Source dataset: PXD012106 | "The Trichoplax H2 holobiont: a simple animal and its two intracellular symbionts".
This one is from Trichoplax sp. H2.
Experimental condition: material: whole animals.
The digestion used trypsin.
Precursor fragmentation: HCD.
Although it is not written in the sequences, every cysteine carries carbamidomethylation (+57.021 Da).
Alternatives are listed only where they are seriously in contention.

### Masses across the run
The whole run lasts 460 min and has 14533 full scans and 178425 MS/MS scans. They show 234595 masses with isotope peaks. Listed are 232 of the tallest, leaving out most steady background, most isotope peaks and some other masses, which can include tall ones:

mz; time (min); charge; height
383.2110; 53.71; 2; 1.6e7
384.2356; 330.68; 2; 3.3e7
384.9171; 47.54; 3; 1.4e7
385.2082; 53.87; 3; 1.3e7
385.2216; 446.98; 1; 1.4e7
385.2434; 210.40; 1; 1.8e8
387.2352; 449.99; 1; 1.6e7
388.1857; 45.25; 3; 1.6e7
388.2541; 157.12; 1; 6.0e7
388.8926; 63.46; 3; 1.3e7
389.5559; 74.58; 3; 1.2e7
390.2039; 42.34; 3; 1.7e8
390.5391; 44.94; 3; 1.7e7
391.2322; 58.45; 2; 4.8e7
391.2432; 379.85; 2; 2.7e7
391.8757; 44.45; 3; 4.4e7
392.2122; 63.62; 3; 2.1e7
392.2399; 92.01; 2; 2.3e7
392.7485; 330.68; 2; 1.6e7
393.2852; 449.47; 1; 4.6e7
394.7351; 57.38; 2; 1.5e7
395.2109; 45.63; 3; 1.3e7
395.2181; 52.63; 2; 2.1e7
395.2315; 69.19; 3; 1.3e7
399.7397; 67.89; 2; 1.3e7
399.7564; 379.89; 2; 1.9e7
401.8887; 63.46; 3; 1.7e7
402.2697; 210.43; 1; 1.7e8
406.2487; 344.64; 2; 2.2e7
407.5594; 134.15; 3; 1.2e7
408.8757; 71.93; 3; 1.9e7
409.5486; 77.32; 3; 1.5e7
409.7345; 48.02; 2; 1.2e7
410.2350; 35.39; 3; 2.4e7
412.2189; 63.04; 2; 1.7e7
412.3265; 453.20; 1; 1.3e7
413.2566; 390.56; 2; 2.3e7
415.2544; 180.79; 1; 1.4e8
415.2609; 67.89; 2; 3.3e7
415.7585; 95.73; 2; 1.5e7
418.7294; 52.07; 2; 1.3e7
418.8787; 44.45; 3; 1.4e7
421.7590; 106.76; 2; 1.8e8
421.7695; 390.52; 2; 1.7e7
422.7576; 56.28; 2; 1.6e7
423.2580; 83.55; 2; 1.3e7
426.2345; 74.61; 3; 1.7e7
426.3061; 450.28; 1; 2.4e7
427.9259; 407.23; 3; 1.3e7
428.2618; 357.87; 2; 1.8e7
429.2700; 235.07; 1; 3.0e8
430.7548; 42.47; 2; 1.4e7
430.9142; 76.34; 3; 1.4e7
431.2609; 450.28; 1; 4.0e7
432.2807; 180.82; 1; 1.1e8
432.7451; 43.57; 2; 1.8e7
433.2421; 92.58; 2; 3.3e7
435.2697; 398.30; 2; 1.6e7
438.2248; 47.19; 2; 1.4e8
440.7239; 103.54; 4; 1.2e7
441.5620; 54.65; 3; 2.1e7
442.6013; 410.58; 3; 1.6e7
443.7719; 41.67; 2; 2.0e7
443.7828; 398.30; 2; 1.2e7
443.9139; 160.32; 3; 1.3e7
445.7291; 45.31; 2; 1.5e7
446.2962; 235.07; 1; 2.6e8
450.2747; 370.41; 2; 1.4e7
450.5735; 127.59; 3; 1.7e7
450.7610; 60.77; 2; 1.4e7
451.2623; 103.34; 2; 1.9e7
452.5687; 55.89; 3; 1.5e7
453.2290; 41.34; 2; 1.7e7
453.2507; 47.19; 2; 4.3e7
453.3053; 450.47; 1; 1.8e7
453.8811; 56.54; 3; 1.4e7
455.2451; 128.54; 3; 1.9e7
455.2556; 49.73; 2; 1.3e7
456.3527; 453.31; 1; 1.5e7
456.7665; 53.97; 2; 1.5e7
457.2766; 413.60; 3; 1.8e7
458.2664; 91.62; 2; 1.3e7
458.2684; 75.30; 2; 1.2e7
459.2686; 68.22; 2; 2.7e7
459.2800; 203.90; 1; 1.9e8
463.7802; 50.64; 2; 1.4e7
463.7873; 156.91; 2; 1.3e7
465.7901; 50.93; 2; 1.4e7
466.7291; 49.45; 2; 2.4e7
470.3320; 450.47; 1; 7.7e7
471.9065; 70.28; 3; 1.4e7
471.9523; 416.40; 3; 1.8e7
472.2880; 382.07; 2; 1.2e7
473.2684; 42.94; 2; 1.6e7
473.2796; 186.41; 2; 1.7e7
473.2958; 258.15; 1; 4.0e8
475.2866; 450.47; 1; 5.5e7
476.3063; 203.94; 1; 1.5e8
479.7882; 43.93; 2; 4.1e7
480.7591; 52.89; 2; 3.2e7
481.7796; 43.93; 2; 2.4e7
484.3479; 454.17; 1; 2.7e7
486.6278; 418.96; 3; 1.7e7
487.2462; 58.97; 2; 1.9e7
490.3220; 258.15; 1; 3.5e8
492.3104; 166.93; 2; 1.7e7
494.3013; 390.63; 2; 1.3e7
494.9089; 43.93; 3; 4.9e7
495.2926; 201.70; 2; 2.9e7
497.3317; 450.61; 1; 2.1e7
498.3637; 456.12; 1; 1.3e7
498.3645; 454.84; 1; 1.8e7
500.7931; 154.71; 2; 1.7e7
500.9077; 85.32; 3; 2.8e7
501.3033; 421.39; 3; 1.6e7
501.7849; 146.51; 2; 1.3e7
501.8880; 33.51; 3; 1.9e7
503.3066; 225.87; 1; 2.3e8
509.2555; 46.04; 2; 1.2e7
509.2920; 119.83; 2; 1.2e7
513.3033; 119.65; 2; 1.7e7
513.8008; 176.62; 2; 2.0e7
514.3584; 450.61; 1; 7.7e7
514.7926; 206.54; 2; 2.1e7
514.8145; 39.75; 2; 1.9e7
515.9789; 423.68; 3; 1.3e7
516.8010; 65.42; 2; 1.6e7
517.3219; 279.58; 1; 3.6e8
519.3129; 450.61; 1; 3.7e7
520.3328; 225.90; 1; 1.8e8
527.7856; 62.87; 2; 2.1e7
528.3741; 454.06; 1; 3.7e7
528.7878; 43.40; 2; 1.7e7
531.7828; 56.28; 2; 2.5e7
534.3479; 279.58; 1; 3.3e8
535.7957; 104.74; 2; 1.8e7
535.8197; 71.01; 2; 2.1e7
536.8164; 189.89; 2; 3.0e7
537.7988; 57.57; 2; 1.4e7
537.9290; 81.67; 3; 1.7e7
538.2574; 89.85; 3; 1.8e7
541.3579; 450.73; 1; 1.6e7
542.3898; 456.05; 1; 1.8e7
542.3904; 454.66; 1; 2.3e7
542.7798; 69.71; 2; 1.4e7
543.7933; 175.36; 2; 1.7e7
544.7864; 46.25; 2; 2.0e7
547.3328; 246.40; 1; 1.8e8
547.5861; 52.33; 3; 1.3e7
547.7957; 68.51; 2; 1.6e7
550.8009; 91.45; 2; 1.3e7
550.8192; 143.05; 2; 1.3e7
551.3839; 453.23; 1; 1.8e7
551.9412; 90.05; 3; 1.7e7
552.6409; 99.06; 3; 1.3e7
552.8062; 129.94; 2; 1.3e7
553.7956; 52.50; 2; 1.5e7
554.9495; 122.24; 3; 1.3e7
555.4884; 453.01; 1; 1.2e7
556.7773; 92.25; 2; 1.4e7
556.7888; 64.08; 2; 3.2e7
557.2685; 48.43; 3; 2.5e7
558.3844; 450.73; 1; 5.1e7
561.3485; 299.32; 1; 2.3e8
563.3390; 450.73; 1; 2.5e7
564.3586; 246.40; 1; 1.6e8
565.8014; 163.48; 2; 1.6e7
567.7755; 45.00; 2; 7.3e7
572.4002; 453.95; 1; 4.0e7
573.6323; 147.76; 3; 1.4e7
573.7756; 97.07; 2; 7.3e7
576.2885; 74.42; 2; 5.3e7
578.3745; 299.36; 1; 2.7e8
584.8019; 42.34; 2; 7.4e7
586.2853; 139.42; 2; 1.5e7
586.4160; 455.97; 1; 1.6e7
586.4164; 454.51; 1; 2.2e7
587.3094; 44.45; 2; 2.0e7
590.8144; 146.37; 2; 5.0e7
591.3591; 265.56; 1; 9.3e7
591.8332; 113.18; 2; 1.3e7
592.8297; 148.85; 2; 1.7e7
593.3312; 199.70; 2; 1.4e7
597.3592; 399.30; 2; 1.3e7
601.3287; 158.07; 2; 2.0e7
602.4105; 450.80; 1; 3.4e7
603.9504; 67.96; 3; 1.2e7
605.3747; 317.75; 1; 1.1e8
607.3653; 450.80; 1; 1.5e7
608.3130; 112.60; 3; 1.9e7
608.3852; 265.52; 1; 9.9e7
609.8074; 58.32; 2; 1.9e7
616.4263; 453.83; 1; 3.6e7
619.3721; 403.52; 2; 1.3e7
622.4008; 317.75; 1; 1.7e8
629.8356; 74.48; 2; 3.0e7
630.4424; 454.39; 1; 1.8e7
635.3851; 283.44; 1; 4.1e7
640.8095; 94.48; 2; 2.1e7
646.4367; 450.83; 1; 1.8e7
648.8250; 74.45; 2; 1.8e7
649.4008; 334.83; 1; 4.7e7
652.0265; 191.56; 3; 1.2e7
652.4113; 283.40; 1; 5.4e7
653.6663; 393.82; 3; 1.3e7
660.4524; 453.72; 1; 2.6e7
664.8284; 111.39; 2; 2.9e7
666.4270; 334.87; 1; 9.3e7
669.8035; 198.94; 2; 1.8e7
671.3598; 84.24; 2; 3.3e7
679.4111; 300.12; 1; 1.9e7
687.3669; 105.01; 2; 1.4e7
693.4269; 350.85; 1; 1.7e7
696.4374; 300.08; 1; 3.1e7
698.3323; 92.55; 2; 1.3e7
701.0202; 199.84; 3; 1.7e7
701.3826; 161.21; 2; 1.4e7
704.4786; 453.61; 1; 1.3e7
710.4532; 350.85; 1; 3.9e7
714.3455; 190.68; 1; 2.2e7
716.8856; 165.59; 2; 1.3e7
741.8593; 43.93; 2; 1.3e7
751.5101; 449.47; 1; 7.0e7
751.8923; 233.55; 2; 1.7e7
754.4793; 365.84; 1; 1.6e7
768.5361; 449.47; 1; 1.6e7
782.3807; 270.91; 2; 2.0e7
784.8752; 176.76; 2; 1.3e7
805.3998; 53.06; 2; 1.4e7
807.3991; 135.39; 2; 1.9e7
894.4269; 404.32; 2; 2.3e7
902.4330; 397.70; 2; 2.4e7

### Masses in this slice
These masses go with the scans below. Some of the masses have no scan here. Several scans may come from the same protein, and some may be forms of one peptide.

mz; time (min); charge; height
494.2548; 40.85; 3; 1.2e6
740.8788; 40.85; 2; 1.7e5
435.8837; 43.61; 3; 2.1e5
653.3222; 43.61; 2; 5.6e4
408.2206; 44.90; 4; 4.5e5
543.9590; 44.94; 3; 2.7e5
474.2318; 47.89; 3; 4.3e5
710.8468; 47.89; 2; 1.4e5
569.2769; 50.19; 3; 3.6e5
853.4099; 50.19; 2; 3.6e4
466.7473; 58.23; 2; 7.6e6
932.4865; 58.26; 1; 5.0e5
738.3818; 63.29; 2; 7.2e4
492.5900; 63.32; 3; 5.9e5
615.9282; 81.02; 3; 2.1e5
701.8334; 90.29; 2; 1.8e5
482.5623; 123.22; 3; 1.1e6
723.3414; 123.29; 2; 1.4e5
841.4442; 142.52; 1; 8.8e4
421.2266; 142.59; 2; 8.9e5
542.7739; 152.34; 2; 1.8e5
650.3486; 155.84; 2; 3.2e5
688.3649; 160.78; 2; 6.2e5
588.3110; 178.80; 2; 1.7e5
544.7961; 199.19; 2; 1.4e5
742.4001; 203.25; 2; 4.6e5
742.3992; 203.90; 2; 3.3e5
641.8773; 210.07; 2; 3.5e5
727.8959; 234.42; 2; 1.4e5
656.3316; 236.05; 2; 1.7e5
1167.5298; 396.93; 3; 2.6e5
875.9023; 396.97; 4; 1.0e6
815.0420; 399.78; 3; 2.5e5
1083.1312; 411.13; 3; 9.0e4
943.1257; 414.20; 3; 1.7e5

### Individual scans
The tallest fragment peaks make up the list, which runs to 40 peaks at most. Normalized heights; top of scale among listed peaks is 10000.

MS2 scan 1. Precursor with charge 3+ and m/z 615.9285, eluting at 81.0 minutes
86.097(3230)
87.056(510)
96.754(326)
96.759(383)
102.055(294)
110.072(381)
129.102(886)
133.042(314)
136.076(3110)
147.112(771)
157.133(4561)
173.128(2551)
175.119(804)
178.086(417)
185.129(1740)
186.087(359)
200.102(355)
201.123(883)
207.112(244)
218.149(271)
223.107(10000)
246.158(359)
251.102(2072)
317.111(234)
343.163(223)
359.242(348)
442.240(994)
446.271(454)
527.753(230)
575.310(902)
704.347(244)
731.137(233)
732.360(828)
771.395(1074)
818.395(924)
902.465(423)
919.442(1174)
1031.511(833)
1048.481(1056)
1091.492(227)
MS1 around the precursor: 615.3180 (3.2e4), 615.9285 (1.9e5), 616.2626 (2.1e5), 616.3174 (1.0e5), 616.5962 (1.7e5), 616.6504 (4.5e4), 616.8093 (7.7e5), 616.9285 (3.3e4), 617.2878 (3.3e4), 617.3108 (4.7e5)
First choice: SYANSDNCYSELSHAK
P(correct): 90%
Source protein: TIR domain-containing protein (TRIADDRAFT_62327, B3SDH1, Trichoplax adhaerens)
Ions assigned: 86.10 imm(L/I), 87.06 imm(N), 102.06 imm(E), 110.07 imm(H), 129.10 y1-H2O, 133.04 imm(C(cam)), 136.08 imm(Y), 147.11 y1, 186.09 internal AN, 201.12 y2-NH3, 218.15 y2, 223.11 a2, 251.10 b2, 317.11 internal NSD, 442.24 y4, 771.40 y7
Likely also present: AIETNEESLAR, charge 2, m/z 616.81; its peaks: 175.12 y1, 185.13 b2, 446.27 y4, 575.31 y5, 818.40 y7, 919.44 y8, 1048.48 y9

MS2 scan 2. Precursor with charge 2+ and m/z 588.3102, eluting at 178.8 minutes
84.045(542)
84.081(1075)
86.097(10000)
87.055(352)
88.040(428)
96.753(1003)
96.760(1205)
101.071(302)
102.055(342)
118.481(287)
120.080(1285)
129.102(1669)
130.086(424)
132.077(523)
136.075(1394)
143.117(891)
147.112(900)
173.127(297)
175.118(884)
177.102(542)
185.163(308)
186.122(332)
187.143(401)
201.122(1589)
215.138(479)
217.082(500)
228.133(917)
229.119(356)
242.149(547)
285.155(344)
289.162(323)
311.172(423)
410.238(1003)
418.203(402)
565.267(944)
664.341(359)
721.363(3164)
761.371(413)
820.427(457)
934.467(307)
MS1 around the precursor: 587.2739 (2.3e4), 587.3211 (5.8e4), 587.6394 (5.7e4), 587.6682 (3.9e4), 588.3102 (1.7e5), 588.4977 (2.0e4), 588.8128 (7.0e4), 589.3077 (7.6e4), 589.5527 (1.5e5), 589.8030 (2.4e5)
First choice: AGLNVGVFENR
P(correct): 99%
Source protein: Pyridine nucleotide-disulfide oxidoreductase domain-containing protein 2 (TRIADDRAFT_33061, B3SBY0, Trichoplax adhaerens)
Ions assigned: 84.05 imm(E-H2O), 86.10 imm(L/I), 87.06 imm(N), 101.07 a2, 102.06 imm(E), 120.08 imm(F), 175.12 y1, 228.13 internal LN, 242.15 b3, 285.16 internal GLN, 289.16 y2, 418.20 y3, 565.27 y4, 664.34 y5, 721.36 y6, 820.43 y7, 934.47 y8

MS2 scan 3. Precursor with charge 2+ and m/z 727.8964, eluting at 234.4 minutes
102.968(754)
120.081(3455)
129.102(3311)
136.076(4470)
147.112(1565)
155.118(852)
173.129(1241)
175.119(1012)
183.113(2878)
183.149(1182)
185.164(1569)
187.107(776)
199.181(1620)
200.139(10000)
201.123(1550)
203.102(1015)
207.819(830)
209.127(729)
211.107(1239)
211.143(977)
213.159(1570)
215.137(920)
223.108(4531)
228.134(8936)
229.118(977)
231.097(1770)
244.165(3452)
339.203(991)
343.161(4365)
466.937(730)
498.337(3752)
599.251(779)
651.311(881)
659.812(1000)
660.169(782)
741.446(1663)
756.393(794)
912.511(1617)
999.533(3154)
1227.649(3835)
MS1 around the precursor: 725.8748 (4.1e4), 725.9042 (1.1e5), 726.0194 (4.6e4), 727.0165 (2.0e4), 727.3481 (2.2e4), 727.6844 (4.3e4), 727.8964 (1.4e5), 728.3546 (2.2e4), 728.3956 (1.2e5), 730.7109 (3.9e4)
First choice: NLDLSGNPISSLPK
P(correct): 99%
Source protein: RING-type domain-containing protein (TRIADDRAFT_53391, B3RP37, Trichoplax adhaerens)
Ions assigned: 129.10 y1-H2O, 147.11 y1, 173.13 internal LS-CO, 183.11 internal LS-H2O, 183.15 internal PI-CO, 200.14 a2, 201.12 internal LS, 211.11 b2-NH3, 211.14 internal PI, 228.13 b2, 229.12 internal LD, 244.17 y2, 343.16 b3, 741.45 y7, 912.51 y9, 999.53 y10, 1227.65 y12

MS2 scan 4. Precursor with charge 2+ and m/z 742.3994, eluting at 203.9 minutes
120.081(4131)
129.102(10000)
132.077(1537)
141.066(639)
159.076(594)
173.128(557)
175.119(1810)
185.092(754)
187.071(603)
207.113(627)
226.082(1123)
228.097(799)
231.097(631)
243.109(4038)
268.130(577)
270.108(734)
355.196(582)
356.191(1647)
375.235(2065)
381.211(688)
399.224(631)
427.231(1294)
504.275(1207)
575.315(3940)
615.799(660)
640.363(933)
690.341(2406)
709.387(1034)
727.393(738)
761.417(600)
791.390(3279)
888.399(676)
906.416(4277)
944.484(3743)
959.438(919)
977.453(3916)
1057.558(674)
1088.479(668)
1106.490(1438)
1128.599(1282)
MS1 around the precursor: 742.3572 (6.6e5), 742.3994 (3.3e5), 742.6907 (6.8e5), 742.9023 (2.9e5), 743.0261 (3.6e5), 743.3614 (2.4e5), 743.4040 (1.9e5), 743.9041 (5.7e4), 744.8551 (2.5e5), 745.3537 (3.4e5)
First choice: NQIALPAQGIAEMK
P(correct): 90%
Source protein: Transcriptional activator protein Pur-alpha (TRIADDRAFT_51711, B3RKP5, Trichoplax adhaerens)
Ions assigned: 129.10 y1-H2O, 226.08 b2-NH3, 243.11 b2, 356.19 b3, 427.23 b4, 944.48 y9, 1057.56 y10, 1128.60 y11

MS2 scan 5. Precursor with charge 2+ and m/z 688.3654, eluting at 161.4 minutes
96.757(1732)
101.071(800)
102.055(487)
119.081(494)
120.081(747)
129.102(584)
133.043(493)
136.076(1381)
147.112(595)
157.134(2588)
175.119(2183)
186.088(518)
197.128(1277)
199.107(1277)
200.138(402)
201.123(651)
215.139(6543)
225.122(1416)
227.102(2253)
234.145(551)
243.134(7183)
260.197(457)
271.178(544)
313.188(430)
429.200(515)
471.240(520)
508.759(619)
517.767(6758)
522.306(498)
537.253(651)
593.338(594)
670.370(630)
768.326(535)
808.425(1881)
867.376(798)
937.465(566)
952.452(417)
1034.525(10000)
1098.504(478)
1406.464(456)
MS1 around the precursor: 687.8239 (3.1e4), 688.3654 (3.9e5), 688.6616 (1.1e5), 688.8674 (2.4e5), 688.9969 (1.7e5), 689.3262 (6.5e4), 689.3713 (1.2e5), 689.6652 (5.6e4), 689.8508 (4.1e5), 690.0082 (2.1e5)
First choice: EIVPESQAALYR
P(correct): 99%
Source protein: Peroxisomal multifunctional enzyme type 2 (TRIADDRAFT_19721, B3RJ25, Trichoplax adhaerens)
Ions assigned: 101.07 imm(Q), 102.06 a1, 136.08 imm(Y), 175.12 y1, 197.13 internal VP, 199.11 internal PE-CO, 215.14 a2, 225.12 b2-H2O, 227.10 internal PE, 243.13 b2, 508.76 y9-H2O^2, 517.77 y9^2, 522.31 y4, 593.34 y5, 808.43 y7, 937.47 y8, 1034.53 y9

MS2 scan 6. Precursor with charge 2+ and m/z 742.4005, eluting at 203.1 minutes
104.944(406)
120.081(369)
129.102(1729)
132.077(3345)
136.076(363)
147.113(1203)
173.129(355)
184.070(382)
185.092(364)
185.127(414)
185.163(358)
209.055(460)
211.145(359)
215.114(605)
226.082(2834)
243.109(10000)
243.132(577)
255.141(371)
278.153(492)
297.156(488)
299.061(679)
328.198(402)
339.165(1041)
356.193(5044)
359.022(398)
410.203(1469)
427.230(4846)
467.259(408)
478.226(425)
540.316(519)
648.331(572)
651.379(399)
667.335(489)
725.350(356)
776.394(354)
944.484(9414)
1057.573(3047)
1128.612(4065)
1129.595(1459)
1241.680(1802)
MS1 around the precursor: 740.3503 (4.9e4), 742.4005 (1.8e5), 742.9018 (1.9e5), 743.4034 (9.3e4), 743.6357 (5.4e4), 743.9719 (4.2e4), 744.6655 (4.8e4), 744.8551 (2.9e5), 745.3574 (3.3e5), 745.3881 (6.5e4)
The same precursor as scan 4. Recurring here: scan 4's b2, b3, b4, y9, y10 and y11.
First choice: NQIALPAQGIAEMK
P(correct): 99%
Source protein: Transcriptional activator protein Pur-alpha (TRIADDRAFT_51711, B3RKP5, Trichoplax adhaerens)
Ions assigned: 129.10 y1-H2O, 147.11 y1, 185.13 internal IA, 211.15 internal LP, 215.11 a2, 226.08 b2-NH3, 243.11 b2, 278.15 y2, 297.16 internal PAQ, 328.20 a3, 339.17 b3-NH3, 356.19 b3, 410.20 b4-NH3, 427.23 b4, 467.26 internal PAQGI, 478.23 y4, 540.32 b5, 648.33 y6, 776.39 y7, 944.48 y9, 1057.57 y10, 1128.61 y11, 1241.68 y12

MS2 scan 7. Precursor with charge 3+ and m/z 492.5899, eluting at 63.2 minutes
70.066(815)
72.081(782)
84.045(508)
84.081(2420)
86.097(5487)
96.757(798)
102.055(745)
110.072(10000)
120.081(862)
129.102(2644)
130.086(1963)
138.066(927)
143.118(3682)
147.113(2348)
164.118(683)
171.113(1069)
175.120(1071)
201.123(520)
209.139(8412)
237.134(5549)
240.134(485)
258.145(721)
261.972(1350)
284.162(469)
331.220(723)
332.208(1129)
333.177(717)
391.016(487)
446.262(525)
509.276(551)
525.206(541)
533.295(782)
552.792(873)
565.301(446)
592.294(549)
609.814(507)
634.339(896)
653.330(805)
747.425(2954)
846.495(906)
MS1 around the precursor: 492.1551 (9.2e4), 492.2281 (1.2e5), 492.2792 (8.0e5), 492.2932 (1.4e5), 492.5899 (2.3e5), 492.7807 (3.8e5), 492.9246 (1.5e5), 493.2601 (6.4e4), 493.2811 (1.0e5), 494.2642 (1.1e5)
First choice: GLSNSGSVNTLDRR
P(correct): 90%
Source protein: Pre-mRNA-processing factor 6 (TRIADDRAFT_51004, B3SA80, Trichoplax adhaerens)
Ions assigned: 72.08 imm(V), 86.10 imm(L/I), 143.12 a2, 171.11 b2, 175.12 y1, 240.13 b3-H2O, 258.15 b3, 331.22 y2, 509.28 y9^2, 552.79 y10^2, 609.81 y11^2, 653.33 y12^2
Likely also present: HVLTSLGEK, charge 2, m/z 492.28; its peaks: 147.11 y1, 237.13 b2, 333.18 y3, 446.26 y4, 533.30 y5, 634.34 y6, 747.43 y7, 846.50 y8

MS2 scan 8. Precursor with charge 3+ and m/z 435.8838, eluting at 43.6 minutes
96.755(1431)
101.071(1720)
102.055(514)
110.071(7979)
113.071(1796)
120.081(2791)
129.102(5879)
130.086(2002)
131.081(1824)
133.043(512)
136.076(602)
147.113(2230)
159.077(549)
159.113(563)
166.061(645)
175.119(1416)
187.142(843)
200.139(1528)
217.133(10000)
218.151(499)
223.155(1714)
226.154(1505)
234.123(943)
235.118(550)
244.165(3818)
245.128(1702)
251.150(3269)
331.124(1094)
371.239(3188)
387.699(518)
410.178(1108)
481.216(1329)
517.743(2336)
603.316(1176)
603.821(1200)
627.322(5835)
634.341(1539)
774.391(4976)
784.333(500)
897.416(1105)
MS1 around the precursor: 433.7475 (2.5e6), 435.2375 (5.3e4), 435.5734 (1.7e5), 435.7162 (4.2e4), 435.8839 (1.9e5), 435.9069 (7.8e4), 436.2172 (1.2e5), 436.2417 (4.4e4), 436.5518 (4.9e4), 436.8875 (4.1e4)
First choice: GTIHLNCEHPK
P(correct): 99%
Source protein: Pyridine nucleotide-disulfide oxidoreductase domain-containing protein 2 (TRIADDRAFT_33061, B3SBY0, Trichoplax adhaerens)
Ions assigned: 102.06 imm(E), 110.07 imm(H), 129.10 y1-H2O, 130.09 y1-NH3, 131.08 a2, 133.04 imm(C(cam)), 147.11 y1, 159.08 b2, 226.15 y2-H2O, 244.17 y2, 517.74 y8^2, 784.33 y6, 897.42 y7

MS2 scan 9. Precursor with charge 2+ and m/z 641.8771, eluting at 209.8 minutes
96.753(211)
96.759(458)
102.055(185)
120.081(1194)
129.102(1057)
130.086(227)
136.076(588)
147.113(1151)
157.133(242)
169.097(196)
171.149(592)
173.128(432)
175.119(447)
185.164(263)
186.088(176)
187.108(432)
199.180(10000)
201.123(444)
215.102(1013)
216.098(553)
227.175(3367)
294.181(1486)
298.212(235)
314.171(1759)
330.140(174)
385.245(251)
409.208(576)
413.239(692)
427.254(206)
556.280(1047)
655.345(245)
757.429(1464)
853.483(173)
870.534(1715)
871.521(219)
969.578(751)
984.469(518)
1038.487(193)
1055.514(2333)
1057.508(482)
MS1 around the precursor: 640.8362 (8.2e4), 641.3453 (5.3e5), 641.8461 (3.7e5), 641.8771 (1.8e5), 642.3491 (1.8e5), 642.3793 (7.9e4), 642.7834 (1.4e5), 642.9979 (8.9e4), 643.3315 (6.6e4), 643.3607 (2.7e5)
First choice: VDVVINNAGILR
P(correct): 90%
Source protein: Peroxisomal multifunctional enzyme type 2 (TRIADDRAFT_19721, B3RJ25, Trichoplax adhaerens)
Ions assigned: 175.12 y1, 187.11 a2, 215.10 b2, 314.17 b3, 385.25 a4, 413.24 b4, 757.43 y7, 853.48 y8-NH3, 969.58 y9

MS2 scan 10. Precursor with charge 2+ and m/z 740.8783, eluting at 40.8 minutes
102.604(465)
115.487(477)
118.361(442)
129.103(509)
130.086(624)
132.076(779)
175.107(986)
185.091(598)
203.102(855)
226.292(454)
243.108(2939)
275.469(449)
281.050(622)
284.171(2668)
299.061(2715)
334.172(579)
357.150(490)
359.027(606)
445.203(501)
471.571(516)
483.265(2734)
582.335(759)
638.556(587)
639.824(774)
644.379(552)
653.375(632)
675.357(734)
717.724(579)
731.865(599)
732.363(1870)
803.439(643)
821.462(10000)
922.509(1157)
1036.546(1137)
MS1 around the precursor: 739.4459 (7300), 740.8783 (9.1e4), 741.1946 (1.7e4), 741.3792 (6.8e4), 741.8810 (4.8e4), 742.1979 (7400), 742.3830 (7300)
First choice: TTNQNTPAAVAQHK
P(correct): 99%
Source protein: Arf-GAP domain-containing protein (TRIADDRAFT_58066, B3S2L3, Trichoplax adhaerens)
Ions assigned: 129.10 y1-H2O, 130.09 y1-NH3, 175.11 a2, 185.09 b2-H2O, 203.10 b2, 243.11 internal NQ, 284.17 y2, 357.15 internal NQN, 445.20 b4, 483.27 y4, 582.34 y5, 639.82 y12^2, 653.38 y6, 731.87 prec-H2O^2, 732.36 prec-NH3^2, 821.46 y8, 922.51 y9, 1036.55 y10

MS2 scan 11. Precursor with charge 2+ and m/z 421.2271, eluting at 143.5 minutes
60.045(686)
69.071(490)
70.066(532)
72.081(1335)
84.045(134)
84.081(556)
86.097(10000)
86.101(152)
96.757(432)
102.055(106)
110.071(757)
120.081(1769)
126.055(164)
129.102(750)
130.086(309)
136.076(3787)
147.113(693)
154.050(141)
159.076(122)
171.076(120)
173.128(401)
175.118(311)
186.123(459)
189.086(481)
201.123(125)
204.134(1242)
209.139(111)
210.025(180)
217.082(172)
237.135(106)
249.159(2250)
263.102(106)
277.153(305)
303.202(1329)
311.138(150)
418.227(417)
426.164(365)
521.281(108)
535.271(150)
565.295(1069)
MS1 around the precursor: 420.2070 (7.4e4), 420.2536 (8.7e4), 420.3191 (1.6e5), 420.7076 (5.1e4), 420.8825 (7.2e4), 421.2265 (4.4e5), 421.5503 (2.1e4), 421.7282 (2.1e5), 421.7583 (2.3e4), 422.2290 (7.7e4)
First choice: IYFDVGK
P(correct): 99%
Source protein: Transcriptional activator protein Pur-alpha (TRIADDRAFT_51711, B3RKP5, Trichoplax adhaerens)
Ions assigned: 72.08 imm(V), 84.08 imm(K-NH3), 86.10 imm(L/I), 120.08 imm(F), 129.10 y1-H2O, 130.09 y1-NH3, 136.08 imm(Y), 147.11 y1, 186.12 y2-H2O, 204.13 y2, 249.16 a2, 263.10 internal FD, 277.15 b2, 303.20 y3, 311.14 internal YF, 418.23 y4, 426.16 internal YFD, 565.30 y5

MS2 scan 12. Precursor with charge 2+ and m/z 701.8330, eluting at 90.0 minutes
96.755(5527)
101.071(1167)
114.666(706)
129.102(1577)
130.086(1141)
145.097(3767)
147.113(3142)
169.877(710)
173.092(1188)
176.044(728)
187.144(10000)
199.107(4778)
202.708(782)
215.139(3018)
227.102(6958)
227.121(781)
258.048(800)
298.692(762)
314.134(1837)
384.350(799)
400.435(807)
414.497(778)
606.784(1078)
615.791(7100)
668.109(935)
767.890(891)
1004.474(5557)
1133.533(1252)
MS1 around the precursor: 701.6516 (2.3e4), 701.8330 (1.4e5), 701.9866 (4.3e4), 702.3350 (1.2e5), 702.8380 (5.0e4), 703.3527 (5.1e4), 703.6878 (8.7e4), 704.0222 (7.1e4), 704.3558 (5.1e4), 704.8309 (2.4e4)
First choice: TAPESVQQNWDK
P(correct): 90%
Source protein: Peroxisomal multifunctional enzyme type 2 (TRIADDRAFT_19721, B3RJ25, Trichoplax adhaerens)
Ions assigned: 101.07 imm(Q), 129.10 y1-H2O, 130.09 y1-NH3, 145.10 a2, 147.11 y1, 173.09 b2, 314.13 internal PES, 606.78 y10-H2O^2, 615.79 y10^2, 1004.47 y8

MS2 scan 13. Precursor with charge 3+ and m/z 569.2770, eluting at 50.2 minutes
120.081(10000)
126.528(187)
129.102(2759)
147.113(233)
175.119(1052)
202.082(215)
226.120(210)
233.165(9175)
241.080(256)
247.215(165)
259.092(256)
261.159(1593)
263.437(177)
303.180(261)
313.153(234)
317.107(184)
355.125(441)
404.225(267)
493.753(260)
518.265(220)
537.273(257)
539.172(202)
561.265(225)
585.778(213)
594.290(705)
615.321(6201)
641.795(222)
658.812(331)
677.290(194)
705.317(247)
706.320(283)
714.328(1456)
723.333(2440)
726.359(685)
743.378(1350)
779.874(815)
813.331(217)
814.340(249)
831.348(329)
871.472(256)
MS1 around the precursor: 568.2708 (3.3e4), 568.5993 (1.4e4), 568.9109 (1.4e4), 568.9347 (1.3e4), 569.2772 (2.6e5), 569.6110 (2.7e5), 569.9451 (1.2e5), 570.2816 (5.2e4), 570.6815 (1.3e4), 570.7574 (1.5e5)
First choice: FIEENSDKQPNTQR
P(correct): 99%
Source protein: PH domain-containing protein (TRIADDRAFT_52201, B3RM18, Trichoplax adhaerens)
Ions assigned: 120.08 imm(F), 175.12 y1, 202.08 internal NS, 226.12 internal QP, 233.17 a2, 241.08 internal EE-H2O, 259.09 internal EE, 261.16 b2, 303.18 y2, 313.15 internal PNT, 317.11 internal NSD, 404.23 y3, 493.75 y8^2, 518.27 y4, 537.27 y9^2, 585.78 b10-H2O^2, 594.29 y10^2, 615.32 y5, 658.81 y11^2, 714.33 y12-H2O^2, 723.33 y12^2, 743.38 y6, 779.87 y13^2, 871.47 y7

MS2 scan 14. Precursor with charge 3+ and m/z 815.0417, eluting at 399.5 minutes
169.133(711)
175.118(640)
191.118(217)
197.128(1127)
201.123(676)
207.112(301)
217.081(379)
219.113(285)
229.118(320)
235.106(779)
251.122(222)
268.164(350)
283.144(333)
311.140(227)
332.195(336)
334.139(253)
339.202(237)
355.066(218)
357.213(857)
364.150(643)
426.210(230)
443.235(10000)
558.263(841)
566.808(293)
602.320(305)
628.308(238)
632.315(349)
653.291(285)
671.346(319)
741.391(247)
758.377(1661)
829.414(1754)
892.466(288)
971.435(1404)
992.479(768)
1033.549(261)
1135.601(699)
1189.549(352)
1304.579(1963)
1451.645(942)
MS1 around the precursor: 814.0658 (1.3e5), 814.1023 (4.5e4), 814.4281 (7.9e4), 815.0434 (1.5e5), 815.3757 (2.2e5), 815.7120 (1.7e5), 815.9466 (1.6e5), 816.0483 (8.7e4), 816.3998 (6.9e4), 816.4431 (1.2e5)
First choice: DIRDQLDDFADFYASLDPGNR
P(correct): 99%
Source protein: Transcriptional activator protein Pur-alpha (TRIADDRAFT_51711, B3RKP5, Trichoplax adhaerens)
Ions assigned: 175.12 y1, 191.12 internal FA-CO, 201.12 a2, 207.11 internal YA-CO, 219.11 internal FA, 229.12 b2, 235.11 internal YA, 283.14 internal FY-CO, 311.14 internal FY, 334.14 internal DFA, 426.21 y4-NH3, 443.24 y4, 558.26 y5, 628.31 b5, 671.35 y6, 741.39 b6, 758.38 y7, 829.41 y8, 971.44 b8, 992.48 y9, 1189.55 b10, 1304.58 b11, 1451.65 b12

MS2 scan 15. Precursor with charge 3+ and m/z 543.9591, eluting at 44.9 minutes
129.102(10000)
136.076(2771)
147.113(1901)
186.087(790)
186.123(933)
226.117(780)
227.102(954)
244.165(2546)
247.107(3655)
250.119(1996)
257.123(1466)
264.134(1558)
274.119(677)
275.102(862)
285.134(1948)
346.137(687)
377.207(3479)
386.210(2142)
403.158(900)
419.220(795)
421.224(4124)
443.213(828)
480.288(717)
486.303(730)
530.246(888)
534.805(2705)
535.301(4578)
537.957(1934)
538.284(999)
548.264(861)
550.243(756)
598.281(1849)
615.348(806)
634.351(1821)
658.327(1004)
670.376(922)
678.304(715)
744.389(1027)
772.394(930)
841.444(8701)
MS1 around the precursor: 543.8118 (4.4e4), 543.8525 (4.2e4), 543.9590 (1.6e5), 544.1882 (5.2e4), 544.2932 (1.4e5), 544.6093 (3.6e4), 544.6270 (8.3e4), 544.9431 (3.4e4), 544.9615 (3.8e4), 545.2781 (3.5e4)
First choice: QYAGQKLPEENKPK
P(correct): 99%
Source protein: Arf-GAP domain-containing protein (TRIADDRAFT_58066, B3S2L3, Trichoplax adhaerens)
Ions assigned: 129.10 y1-H2O, 136.08 imm(Y), 147.11 y1, 186.09 internal GQ, 227.10 internal PE, 244.17 y2, 257.12 internal AGQ, 264.13 a2, 274.12 b2-H2O, 275.10 b2-NH3, 346.14 b3-NH3, 386.21 b7-H2O^2, 403.16 b4-NH3, 421.22 y7^2, 486.30 y4, 537.96 prec-H2O^3, 538.28 prec-NH3^3, 598.28 internal PEENK, 615.35 y5, 634.35 y11^2, 658.33 b6-H2O, 744.39 y6, 772.39 b7-NH3, 841.44 y7

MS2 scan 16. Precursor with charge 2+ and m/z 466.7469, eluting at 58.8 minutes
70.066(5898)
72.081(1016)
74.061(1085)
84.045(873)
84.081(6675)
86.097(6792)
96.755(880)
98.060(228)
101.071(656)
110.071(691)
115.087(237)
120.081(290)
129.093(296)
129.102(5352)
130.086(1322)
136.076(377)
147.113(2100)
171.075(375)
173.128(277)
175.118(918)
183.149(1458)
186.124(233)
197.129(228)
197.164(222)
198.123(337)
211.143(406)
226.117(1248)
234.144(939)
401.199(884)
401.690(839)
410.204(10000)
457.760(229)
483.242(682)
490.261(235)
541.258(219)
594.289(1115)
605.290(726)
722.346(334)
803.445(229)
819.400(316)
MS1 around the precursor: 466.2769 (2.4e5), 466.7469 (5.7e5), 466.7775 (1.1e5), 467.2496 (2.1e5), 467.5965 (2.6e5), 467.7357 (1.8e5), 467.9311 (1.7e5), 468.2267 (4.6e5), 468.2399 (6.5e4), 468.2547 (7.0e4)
First choice: LPQSCLSK
P(correct): 98%
Source protein: Transcriptional activator protein Pur-alpha (TRIADDRAFT_51711, B3RKP5, Trichoplax adhaerens)
Ions assigned: 70.07 imm(P), 84.05 imm(Q-NH3), 84.08 imm(K-NH3), 86.10 imm(L/I), 101.07 imm(Q), 129.10 y1-H2O, 130.09 y1-NH3, 147.11 y1, 183.15 a2, 198.12 internal PQ-CO, 211.14 b2, 226.12 internal PQ, 234.14 y2, 401.20 y7-H2O^2, 401.69 y7-NH3^2, 410.20 y7^2, 594.29 y5, 722.35 y6, 819.40 y7

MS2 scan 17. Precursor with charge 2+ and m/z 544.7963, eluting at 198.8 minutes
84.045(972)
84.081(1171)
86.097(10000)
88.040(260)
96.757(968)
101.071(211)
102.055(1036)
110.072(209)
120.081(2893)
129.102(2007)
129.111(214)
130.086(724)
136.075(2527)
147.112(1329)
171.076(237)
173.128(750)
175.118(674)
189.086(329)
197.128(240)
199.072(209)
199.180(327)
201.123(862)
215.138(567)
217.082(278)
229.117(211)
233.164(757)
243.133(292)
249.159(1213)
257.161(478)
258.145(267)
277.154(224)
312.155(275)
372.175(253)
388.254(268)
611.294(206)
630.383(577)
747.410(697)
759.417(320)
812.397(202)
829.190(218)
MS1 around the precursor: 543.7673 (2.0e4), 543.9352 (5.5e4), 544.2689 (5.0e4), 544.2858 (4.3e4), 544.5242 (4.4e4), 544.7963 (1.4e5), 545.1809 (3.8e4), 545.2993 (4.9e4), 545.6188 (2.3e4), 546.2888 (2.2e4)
First choice: ESLEELLQK
P(correct): 99%
Source protein: Pre-mRNA-processing factor 6 (TRIADDRAFT_51004, B3SA80, Trichoplax adhaerens)
Ions assigned: 84.05 imm(E-H2O), 84.08 imm(K-NH3), 86.10 imm(L/I), 101.07 imm(Q), 102.06 a1, 129.10 y1-H2O, 130.09 y1-NH3, 147.11 y1, 173.13 internal SL-CO, 189.09 a2, 199.07 b2-H2O, 201.12 internal SL, 215.14 internal LE-CO, 217.08 b2, 243.13 internal LE, 257.16 y2-H2O, 258.15 y2-NH3, 312.16 b3-H2O, 372.18 internal LEE, 388.25 y3, 630.38 y5, 759.42 y6

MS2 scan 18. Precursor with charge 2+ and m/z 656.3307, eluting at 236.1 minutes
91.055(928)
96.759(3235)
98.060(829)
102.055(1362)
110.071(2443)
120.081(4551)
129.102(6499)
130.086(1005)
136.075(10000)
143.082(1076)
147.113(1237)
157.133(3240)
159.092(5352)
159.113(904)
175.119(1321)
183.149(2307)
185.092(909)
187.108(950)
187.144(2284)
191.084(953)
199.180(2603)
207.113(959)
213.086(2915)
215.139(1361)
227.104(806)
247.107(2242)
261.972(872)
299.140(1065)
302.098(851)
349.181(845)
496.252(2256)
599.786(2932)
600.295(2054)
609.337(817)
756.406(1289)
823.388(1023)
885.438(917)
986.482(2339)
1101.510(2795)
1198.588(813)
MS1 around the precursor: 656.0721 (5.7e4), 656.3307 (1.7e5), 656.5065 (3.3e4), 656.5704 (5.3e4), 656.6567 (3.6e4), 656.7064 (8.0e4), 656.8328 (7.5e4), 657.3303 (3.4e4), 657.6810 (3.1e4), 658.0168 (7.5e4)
First choice: IPDTEFIFSSR
P(correct): 99%
Source protein: Peroxisomal multifunctional enzyme type 2 (TRIADDRAFT_19721, B3RJ25, Trichoplax adhaerens)
Ions assigned: 102.06 imm(E), 120.08 imm(F), 175.12 y1, 183.15 a2, 349.18 y3, 496.25 y4, 599.79 y10^2, 609.34 y5, 756.41 y6, 885.44 y7, 986.48 y8, 1101.51 y9, 1198.59 y10

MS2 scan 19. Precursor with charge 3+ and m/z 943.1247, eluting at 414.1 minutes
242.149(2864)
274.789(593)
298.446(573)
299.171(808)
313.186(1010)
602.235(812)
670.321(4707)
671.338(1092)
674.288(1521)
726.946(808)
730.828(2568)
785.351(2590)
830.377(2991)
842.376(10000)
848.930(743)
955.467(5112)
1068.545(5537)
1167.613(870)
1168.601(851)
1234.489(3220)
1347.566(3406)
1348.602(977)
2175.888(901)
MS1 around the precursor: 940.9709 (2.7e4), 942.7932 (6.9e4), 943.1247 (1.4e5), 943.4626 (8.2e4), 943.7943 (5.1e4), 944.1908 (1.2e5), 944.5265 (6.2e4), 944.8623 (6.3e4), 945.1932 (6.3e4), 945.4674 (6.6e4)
First choice: AAGGDETWTTEDILQAVIIGDSFNFR picked at isotope +1
P(correct): 90%
Source protein: Translation initiation factor eIF2B subunit epsilon (TRIADDRAFT_64196, B3S5J5, Trichoplax adhaerens)
Ions assigned: 242.15 internal LQ, 299.17 internal QAV, 313.19 internal LQA, 602.24 b7, 670.32 y5, 785.35 y6, 842.38 y7, 955.47 y8, 1068.55 y9, 1167.61 y10, 1234.49 b12, 1347.57 b13

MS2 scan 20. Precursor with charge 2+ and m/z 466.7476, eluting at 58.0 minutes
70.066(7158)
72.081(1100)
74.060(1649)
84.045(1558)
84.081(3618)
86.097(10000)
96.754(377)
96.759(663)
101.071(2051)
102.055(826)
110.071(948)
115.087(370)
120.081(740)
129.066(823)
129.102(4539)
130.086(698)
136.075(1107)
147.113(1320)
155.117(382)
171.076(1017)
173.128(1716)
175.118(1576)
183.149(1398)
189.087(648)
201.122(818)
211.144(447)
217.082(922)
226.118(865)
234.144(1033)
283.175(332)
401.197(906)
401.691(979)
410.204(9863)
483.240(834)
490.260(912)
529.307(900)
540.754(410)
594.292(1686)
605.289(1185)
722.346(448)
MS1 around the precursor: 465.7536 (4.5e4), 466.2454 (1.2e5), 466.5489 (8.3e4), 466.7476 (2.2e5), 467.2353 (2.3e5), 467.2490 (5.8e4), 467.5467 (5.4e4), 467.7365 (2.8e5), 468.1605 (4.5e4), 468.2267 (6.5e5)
Same precursor as scan 16. The peaks in common include that scan's b2, y1, y2, y5, y6 and y7^2.
First choice: LPQSCLSK
P(correct): 99%
Source protein: Transcriptional activator protein Pur-alpha (TRIADDRAFT_51711, B3RKP5, Trichoplax adhaerens)
Ions assigned: 70.07 imm(P), 84.05 imm(Q-NH3), 84.08 imm(K-NH3), 86.10 imm(L/I), 101.07 imm(Q), 129.10 y1-H2O, 130.09 y1-NH3, 147.11 y1, 173.13 internal LS-CO, 183.15 a2, 201.12 internal LS, 211.14 b2, 226.12 internal PQ, 234.14 y2, 401.20 y7-H2O^2, 401.69 y7-NH3^2, 410.20 y7^2, 594.29 y5, 722.35 y6

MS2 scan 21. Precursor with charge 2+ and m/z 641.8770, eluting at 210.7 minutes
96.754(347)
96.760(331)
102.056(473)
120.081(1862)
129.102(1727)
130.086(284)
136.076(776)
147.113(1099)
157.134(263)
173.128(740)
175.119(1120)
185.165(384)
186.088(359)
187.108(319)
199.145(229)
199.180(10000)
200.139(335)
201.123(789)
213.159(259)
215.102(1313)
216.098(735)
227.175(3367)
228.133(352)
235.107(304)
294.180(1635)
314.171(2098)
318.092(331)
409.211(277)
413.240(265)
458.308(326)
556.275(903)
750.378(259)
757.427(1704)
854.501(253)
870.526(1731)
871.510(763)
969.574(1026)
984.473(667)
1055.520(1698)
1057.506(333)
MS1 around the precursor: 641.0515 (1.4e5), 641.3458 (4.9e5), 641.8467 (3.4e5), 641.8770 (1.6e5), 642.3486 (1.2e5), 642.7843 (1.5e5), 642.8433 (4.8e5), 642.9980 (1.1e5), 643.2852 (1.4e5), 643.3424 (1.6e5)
Same precursor as scan 9. The peaks in common include scan 9's b2, b3, b4, y1, y7 and y9.
First choice: VDVVINNAGILR
P(correct): 99%
Source protein: Peroxisomal multifunctional enzyme type 2 (TRIADDRAFT_19721, B3RJ25, Trichoplax adhaerens)
Ions assigned: 175.12 y1, 187.11 a2, 215.10 b2, 314.17 b3, 413.24 b4, 458.31 y4, 757.43 y7, 969.57 y9

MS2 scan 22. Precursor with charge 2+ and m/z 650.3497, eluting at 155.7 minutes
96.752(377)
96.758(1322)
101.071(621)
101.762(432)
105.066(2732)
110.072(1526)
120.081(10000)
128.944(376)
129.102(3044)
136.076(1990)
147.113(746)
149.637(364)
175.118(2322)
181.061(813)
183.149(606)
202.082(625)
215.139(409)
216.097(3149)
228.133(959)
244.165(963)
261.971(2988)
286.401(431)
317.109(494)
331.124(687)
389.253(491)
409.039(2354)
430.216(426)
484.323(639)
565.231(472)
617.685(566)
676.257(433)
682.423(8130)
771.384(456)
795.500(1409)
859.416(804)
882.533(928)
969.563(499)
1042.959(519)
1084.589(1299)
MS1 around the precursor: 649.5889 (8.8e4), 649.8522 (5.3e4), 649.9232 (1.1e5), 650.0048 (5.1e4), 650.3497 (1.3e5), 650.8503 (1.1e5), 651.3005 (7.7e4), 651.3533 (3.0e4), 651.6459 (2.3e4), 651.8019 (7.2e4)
First choice: SQDSSLPTPVIR
P(correct): 99%
Source protein: PH domain-containing protein (TRIADDRAFT_52201, B3RM18, Trichoplax adhaerens)
Ions assigned: 101.07 imm(Q), 175.12 y1, 216.10 b2, 331.12 b3, 389.25 y7-H2O^2, 484.32 y4, 682.42 y6, 795.50 y7, 882.53 y8, 969.56 y9, 1084.59 y10

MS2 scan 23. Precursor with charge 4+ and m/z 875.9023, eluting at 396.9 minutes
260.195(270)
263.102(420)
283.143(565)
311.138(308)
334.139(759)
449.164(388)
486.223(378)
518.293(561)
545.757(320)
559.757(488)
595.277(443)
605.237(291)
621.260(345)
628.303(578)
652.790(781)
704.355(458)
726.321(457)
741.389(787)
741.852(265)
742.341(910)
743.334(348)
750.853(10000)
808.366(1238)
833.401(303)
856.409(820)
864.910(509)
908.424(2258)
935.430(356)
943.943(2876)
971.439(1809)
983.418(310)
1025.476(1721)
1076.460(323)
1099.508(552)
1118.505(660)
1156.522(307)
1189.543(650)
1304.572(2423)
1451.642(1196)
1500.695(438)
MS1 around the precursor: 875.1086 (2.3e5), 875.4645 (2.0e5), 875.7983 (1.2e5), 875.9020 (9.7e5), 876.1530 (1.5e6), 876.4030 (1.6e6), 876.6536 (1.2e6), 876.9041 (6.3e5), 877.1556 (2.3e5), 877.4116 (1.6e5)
Relative to scan 14, this peptide measures about 1057.48 Da heavier. Shared peaks include scan 14's b5, b6, b8, b10, b11 and b12. Shifted by that mass: scan 14's y4 to 1500.70 (y14 here).
First choice: DIRDQLDDFADFYASLDPGNRNEEGESGNLK
P(correct): 99%
Source protein: Transcriptional activator protein Pur-alpha (TRIADDRAFT_51711, B3RKP5, Trichoplax adhaerens)
Ions assigned: 260.20 y2, 263.10 internal DF, 283.14 internal FY-CO, 311.14 internal FY, 334.14 internal DFA, 449.16 internal DDFA, 486.22 b8^2, 518.29 y5, 559.76 b9^2, 595.28 b10^2, 628.30 b5, 652.79 b11^2, 704.36 y7, 726.32 b12^2, 741.39 b6, 741.85 y14-H2O^2, 742.34 y14-NH3^2, 750.85 y14^2, 808.37 y15^2, 833.40 y8, 856.41 b7, 864.91 y16^2, 908.42 y17^2, 935.43 y18-NH3^2, 943.94 y18^2, 971.44 b8, 1025.48 y19^2, 1118.51 b9, 1156.52 y21^2, 1189.54 b10, 1304.57 b11, 1451.64 b12, 1500.70 y14

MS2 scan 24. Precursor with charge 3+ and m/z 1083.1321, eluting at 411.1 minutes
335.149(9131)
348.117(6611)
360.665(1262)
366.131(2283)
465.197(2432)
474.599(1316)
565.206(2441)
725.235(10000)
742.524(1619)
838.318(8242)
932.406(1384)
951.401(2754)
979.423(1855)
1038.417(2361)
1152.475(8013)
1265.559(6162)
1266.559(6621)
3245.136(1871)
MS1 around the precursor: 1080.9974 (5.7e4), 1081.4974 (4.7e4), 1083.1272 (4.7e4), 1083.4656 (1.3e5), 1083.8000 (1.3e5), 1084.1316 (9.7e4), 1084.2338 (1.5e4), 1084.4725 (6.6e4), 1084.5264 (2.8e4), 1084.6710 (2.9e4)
First choice: DSYVWNNVIIDDDCCIINSLLCDDCR
P(correct): 90%
Source protein: Translation initiation factor eIF2B subunit epsilon (TRIADDRAFT_64196, B3S5J5, Trichoplax adhaerens)
Ions assigned: 335.15 y2, 348.12 b3-H2O, 366.13 b3, 465.20 b4, 565.21 y4, 725.24 y5, 838.32 y6, 951.40 y7, 1152.48 y9, 1265.56 y10, 1266.56 y10 M+1

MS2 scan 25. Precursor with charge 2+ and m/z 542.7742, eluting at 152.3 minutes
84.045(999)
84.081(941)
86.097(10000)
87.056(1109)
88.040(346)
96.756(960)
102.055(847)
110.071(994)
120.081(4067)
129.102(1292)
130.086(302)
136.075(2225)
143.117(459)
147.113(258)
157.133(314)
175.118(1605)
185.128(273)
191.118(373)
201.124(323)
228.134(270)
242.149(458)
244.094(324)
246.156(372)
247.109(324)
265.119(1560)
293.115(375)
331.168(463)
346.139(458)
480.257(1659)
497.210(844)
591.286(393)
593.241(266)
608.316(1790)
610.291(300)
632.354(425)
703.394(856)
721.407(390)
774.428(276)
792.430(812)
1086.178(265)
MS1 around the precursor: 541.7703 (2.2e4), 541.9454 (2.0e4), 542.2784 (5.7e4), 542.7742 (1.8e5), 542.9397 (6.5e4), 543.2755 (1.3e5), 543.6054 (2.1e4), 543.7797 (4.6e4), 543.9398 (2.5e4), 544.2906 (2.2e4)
First choice: EYALQFASR
P(correct): 98%
Source protein: Peroxisomal multifunctional enzyme type 2 (TRIADDRAFT_19721, B3RJ25, Trichoplax adhaerens)
Ions assigned: 84.05 imm(E-H2O), 86.10 imm(L/I), 102.06 a1, 120.08 imm(F), 136.08 imm(Y), 157.13 internal AL-CO, 175.12 y1, 185.13 internal AL, 242.15 internal LQ, 265.12 a2, 293.12 b2, 346.14 b3-H2O, 480.26 y4, 591.29 y5-NH3, 608.32 y5, 703.39 y6-H2O, 721.41 y6, 774.43 y7-H2O, 792.43 y7

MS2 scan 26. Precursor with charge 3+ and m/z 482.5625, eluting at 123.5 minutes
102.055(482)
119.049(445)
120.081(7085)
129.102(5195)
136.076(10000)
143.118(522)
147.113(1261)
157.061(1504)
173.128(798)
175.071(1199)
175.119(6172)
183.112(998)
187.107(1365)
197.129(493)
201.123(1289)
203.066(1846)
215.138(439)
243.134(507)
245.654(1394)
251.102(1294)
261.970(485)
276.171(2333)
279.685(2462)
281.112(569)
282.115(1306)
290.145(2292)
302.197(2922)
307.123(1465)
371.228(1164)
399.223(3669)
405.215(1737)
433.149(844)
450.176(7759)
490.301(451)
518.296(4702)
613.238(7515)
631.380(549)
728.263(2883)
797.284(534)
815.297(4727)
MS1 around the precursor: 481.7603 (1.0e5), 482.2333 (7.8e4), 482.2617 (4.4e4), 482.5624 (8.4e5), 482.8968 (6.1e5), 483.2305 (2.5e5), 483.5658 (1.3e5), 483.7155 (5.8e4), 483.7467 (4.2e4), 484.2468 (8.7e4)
First choice: FKEIISDYCDR
P(correct): 99%
Source protein: Transcriptional activator protein Pur-alpha (TRIADDRAFT_51711, B3RKP5, Trichoplax adhaerens)
Ions assigned: 102.06 imm(E), 120.08 imm(F), 136.08 imm(Y), 173.13 internal IS-CO, 175.07 internal SD-CO, 175.12 y1, 183.11 internal IS-H2O, 201.12 internal IS, 203.07 internal SD, 215.14 internal EI-CO, 243.13 internal EI, 276.17 b2, 290.15 y2, 307.12 y4^2, 371.23 internal KEI, 405.22 b3, 433.15 y3-NH3, 450.18 y3, 490.30 a4, 518.30 b4, 613.24 y4, 631.38 b5, 728.26 y5, 797.28 y6-H2O, 815.30 y6

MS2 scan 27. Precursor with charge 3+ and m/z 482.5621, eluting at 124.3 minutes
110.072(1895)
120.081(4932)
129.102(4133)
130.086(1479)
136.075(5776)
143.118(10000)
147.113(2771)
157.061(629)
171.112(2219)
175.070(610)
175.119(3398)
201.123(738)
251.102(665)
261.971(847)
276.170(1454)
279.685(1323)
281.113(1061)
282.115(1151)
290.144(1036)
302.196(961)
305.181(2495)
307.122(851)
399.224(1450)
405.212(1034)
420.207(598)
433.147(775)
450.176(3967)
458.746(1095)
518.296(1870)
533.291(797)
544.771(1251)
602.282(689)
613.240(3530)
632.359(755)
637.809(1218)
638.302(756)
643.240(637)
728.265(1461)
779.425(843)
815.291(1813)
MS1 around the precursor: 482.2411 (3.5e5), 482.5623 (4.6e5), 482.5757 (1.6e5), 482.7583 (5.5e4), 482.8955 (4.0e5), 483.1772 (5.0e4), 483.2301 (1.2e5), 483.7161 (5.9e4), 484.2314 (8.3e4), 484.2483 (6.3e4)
The same precursor as scan 26. Shared peaks include scan 26's b4, y1, y2, y3, y4, y4^2, y5 and y6.
First choice: FKEIISDYCDR
P(correct): 99%
Source protein: Transcriptional activator protein Pur-alpha (TRIADDRAFT_51711, B3RKP5, Trichoplax adhaerens)
Ions assigned: 120.08 imm(F), 136.08 imm(Y), 175.12 y1, 201.12 internal IS, 276.17 b2, 290.14 y2, 307.12 y4^2, 405.21 b3, 433.15 y3-NH3, 450.18 y3, 518.30 b4, 613.24 y4, 728.27 y5, 815.29 y6

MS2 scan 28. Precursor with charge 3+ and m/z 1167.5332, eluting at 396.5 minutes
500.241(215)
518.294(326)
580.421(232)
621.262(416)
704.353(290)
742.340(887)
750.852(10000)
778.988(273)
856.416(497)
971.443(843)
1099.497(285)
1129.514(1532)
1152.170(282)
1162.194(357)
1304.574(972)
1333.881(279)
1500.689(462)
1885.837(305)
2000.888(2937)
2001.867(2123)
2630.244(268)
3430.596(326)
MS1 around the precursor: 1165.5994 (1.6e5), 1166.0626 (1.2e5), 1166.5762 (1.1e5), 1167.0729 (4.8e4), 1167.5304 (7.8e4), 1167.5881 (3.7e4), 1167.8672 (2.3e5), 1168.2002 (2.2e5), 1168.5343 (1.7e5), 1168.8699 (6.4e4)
The same neutral mass as scan 23, at another charge and at about the same time. Recurring here: scan 23's b7, b8, b11, y5, y7, y14 and y14^2.
First choice: DIRDQLDDFADFYASLDPGNRNEEGESGNLK
P(correct): 90%
Source protein: Transcriptional activator protein Pur-alpha (TRIADDRAFT_51711, B3RKP5, Trichoplax adhaerens)
Ions assigned: 500.24 b4, 518.29 y5, 704.35 y7, 742.34 y14-NH3^2, 750.85 y14^2, 856.42 b7, 971.44 b8, 1304.57 b11, 1500.69 y14, 1885.84 b16, 2000.89 b17

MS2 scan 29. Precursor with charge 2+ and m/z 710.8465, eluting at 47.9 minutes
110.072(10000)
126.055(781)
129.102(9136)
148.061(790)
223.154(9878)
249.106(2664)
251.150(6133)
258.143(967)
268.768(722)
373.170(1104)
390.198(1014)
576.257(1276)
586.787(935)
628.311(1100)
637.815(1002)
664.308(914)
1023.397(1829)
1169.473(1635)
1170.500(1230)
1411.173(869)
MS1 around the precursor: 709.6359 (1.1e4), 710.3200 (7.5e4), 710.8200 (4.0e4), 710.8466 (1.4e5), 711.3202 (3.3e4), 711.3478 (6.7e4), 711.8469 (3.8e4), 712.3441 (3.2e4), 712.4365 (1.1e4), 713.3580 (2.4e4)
First choice: LGVKDDEEKSATE
P(correct): 85%
Next best: other (confidence 15%)
Source protein: Transcriptional activator protein Pur-alpha (TRIADDRAFT_51711, B3RKP5, Trichoplax adhaerens)
Ions assigned: 148.06 y1, 249.11 y2, 576.26 y10^2, 586.79 b11^2, 628.31 b12-H2O^2, 664.31 y6, 1023.40 y9

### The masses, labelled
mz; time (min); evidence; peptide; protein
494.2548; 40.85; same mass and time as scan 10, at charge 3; TTNQNTPAAVAQHK; Arf-GAP domain-containing protein (B3S2L3)
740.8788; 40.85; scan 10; TTNQNTPAAVAQHK; Arf-GAP domain-containing protein (B3S2L3)
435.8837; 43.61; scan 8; GTIHLNCEHPK; Pyridine nucleotide-disulfide oxidoreductase domain-containing protein 2 (B3SBY0)
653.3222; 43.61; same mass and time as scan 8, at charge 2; GTIHLNCEHPK; Pyridine nucleotide-disulfide oxidoreductase domain-containing protein 2 (B3SBY0)
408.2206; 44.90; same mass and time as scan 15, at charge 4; QYAGQKLPEENKPK; Arf-GAP domain-containing protein (B3S2L3)
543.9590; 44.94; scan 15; QYAGQKLPEENKPK; Arf-GAP domain-containing protein (B3S2L3)
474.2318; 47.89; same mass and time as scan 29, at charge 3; LGVKDDEEKSATE; Transcriptional activator protein Pur-alpha (B3RKP5)
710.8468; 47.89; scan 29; LGVKDDEEKSATE; Transcriptional activator protein Pur-alpha (B3RKP5)
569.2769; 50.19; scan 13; FIEENSDKQPNTQR; PH domain-containing protein (B3RM18)
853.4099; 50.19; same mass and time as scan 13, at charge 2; FIEENSDKQPNTQR; PH domain-containing protein (B3RM18)
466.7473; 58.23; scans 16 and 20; LPQSCLSK; Transcriptional activator protein Pur-alpha (B3RKP5)
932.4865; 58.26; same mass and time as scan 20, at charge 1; LPQSCLSK; Transcriptional activator protein Pur-alpha (B3RKP5)
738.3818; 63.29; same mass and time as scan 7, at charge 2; GLSNSGSVNTLDRR; Pre-mRNA-processing factor 6 (B3SA80)
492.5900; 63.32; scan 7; GLSNSGSVNTLDRR; Pre-mRNA-processing factor 6 (B3SA80)
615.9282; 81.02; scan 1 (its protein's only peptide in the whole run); SYANSDNCYSELSHAK; TIR domain-containing protein (B3SDH1) (rests on one peptide)
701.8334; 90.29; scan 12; TAPESVQQNWDK; Peroxisomal multifunctional enzyme type 2 (B3RJ25)
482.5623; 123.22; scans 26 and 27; FKEIISDYCDR; Transcriptional activator protein Pur-alpha (B3RKP5)
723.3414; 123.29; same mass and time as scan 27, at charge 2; FKEIISDYCDR; Transcriptional activator protein Pur-alpha (B3RKP5)
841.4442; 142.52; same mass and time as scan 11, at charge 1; IYFDVGK; Transcriptional activator protein Pur-alpha (B3RKP5)
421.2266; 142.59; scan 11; IYFDVGK; Transcriptional activator protein Pur-alpha (B3RKP5)
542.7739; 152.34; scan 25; EYALQFASR; Peroxisomal multifunctional enzyme type 2 (B3RJ25)
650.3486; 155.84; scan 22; SQDSSLPTPVIR; PH domain-containing protein (B3RM18)
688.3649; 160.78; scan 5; EIVPESQAALYR; Peroxisomal multifunctional enzyme type 2 (B3RJ25)
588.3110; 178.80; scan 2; AGLNVGVFENR; Pyridine nucleotide-disulfide oxidoreductase domain-containing protein 2 (B3SBY0)
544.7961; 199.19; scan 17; ESLEELLQK; Pre-mRNA-processing factor 6 (B3SA80)
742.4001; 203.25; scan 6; NQIALPAQGIAEMK; Transcriptional activator protein Pur-alpha (B3RKP5)
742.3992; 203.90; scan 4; NQIALPAQGIAEMK; Transcriptional activator protein Pur-alpha (B3RKP5)
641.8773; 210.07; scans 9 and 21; VDVVINNAGILR; Peroxisomal multifunctional enzyme type 2 (B3RJ25)
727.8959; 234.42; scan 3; NLDLSGNPISSLPK; RING-type domain-containing protein (B3RP37)
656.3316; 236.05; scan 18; IPDTEFIFSSR; Peroxisomal multifunctional enzyme type 2 (B3RJ25)
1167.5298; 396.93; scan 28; DIRDQLDDFADFYASLDPGNRNEEGESGNLK; Transcriptional activator protein Pur-alpha (B3RKP5)
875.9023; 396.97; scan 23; DIRDQLDDFADFYASLDPGNRNEEGESGNLK; Transcriptional activator protein Pur-alpha (B3RKP5)
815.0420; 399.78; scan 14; DIRDQLDDFADFYASLDPGNR; Transcriptional activator protein Pur-alpha (B3RKP5)
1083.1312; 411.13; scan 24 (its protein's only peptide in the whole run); DSYVWNNVIIDDDCCIINSLLCDDCR; Translation initiation factor eIF2B subunit epsilon (B3S5J5) (rests on one peptide)
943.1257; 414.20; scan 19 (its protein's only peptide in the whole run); AAGGDETWTTEDILQAVIIGDSFNFR picked at isotope +1; Translation initiation factor eIF2B subunit epsilon (B3S5J5) (rests on one peptide)

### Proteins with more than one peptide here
- Scans 2 and 8: 2 peptides of Pyridine nucleotide-disulfide oxidoreductase domain-containing protein 2 (TRIADDRAFT_33061, B3SBY0, Trichoplax adhaerens). These scans cover residues 61-71 and 412-422 of its 472 residues.
- Scans 4, 6, 11, 14, 16, 20, 23, 26, 27, 28 and 29: 7 peptides of Transcriptional activator protein Pur-alpha (TRIADDRAFT_51711, B3RKP5, Trichoplax adhaerens). These scans cover residues 108-138, 174-187, 221-227 and 249-280 of its 280 residues.
- Scans 5, 9, 12, 18, 21 and 25: 5 peptides of Peroxisomal multifunctional enzyme type 2 (TRIADDRAFT_19721, B3RJ25, Trichoplax adhaerens). These scans cover residues 22-30, 91-102, 261-272, 326-336 and 489-500 of its 723 residues.
- Scans 7 and 17: 2 peptides of Pre-mRNA-processing factor 6 (TRIADDRAFT_51004, B3SA80, Trichoplax adhaerens). These scans cover residues 187-200 and 579-587 of its 929 residues.
- Scans 10 and 15: 2 peptides of Arf-GAP domain-containing protein (TRIADDRAFT_58066, B3S2L3, Trichoplax adhaerens). These scans cover residues 118-131 and 139-152 of its 432 residues.
- Scans 13 and 22: 2 peptides of PH domain-containing protein (TRIADDRAFT_52201, B3RM18, Trichoplax adhaerens). These scans cover residues 278-291 and 611-622 of its 1158 residues.
- Scans 19 and 24: 2 peptides of Translation initiation factor eIF2B subunit epsilon (TRIADDRAFT_64196, B3S5J5, Trichoplax adhaerens). These scans cover residues 18-43 and 378-403 of its 690 residues.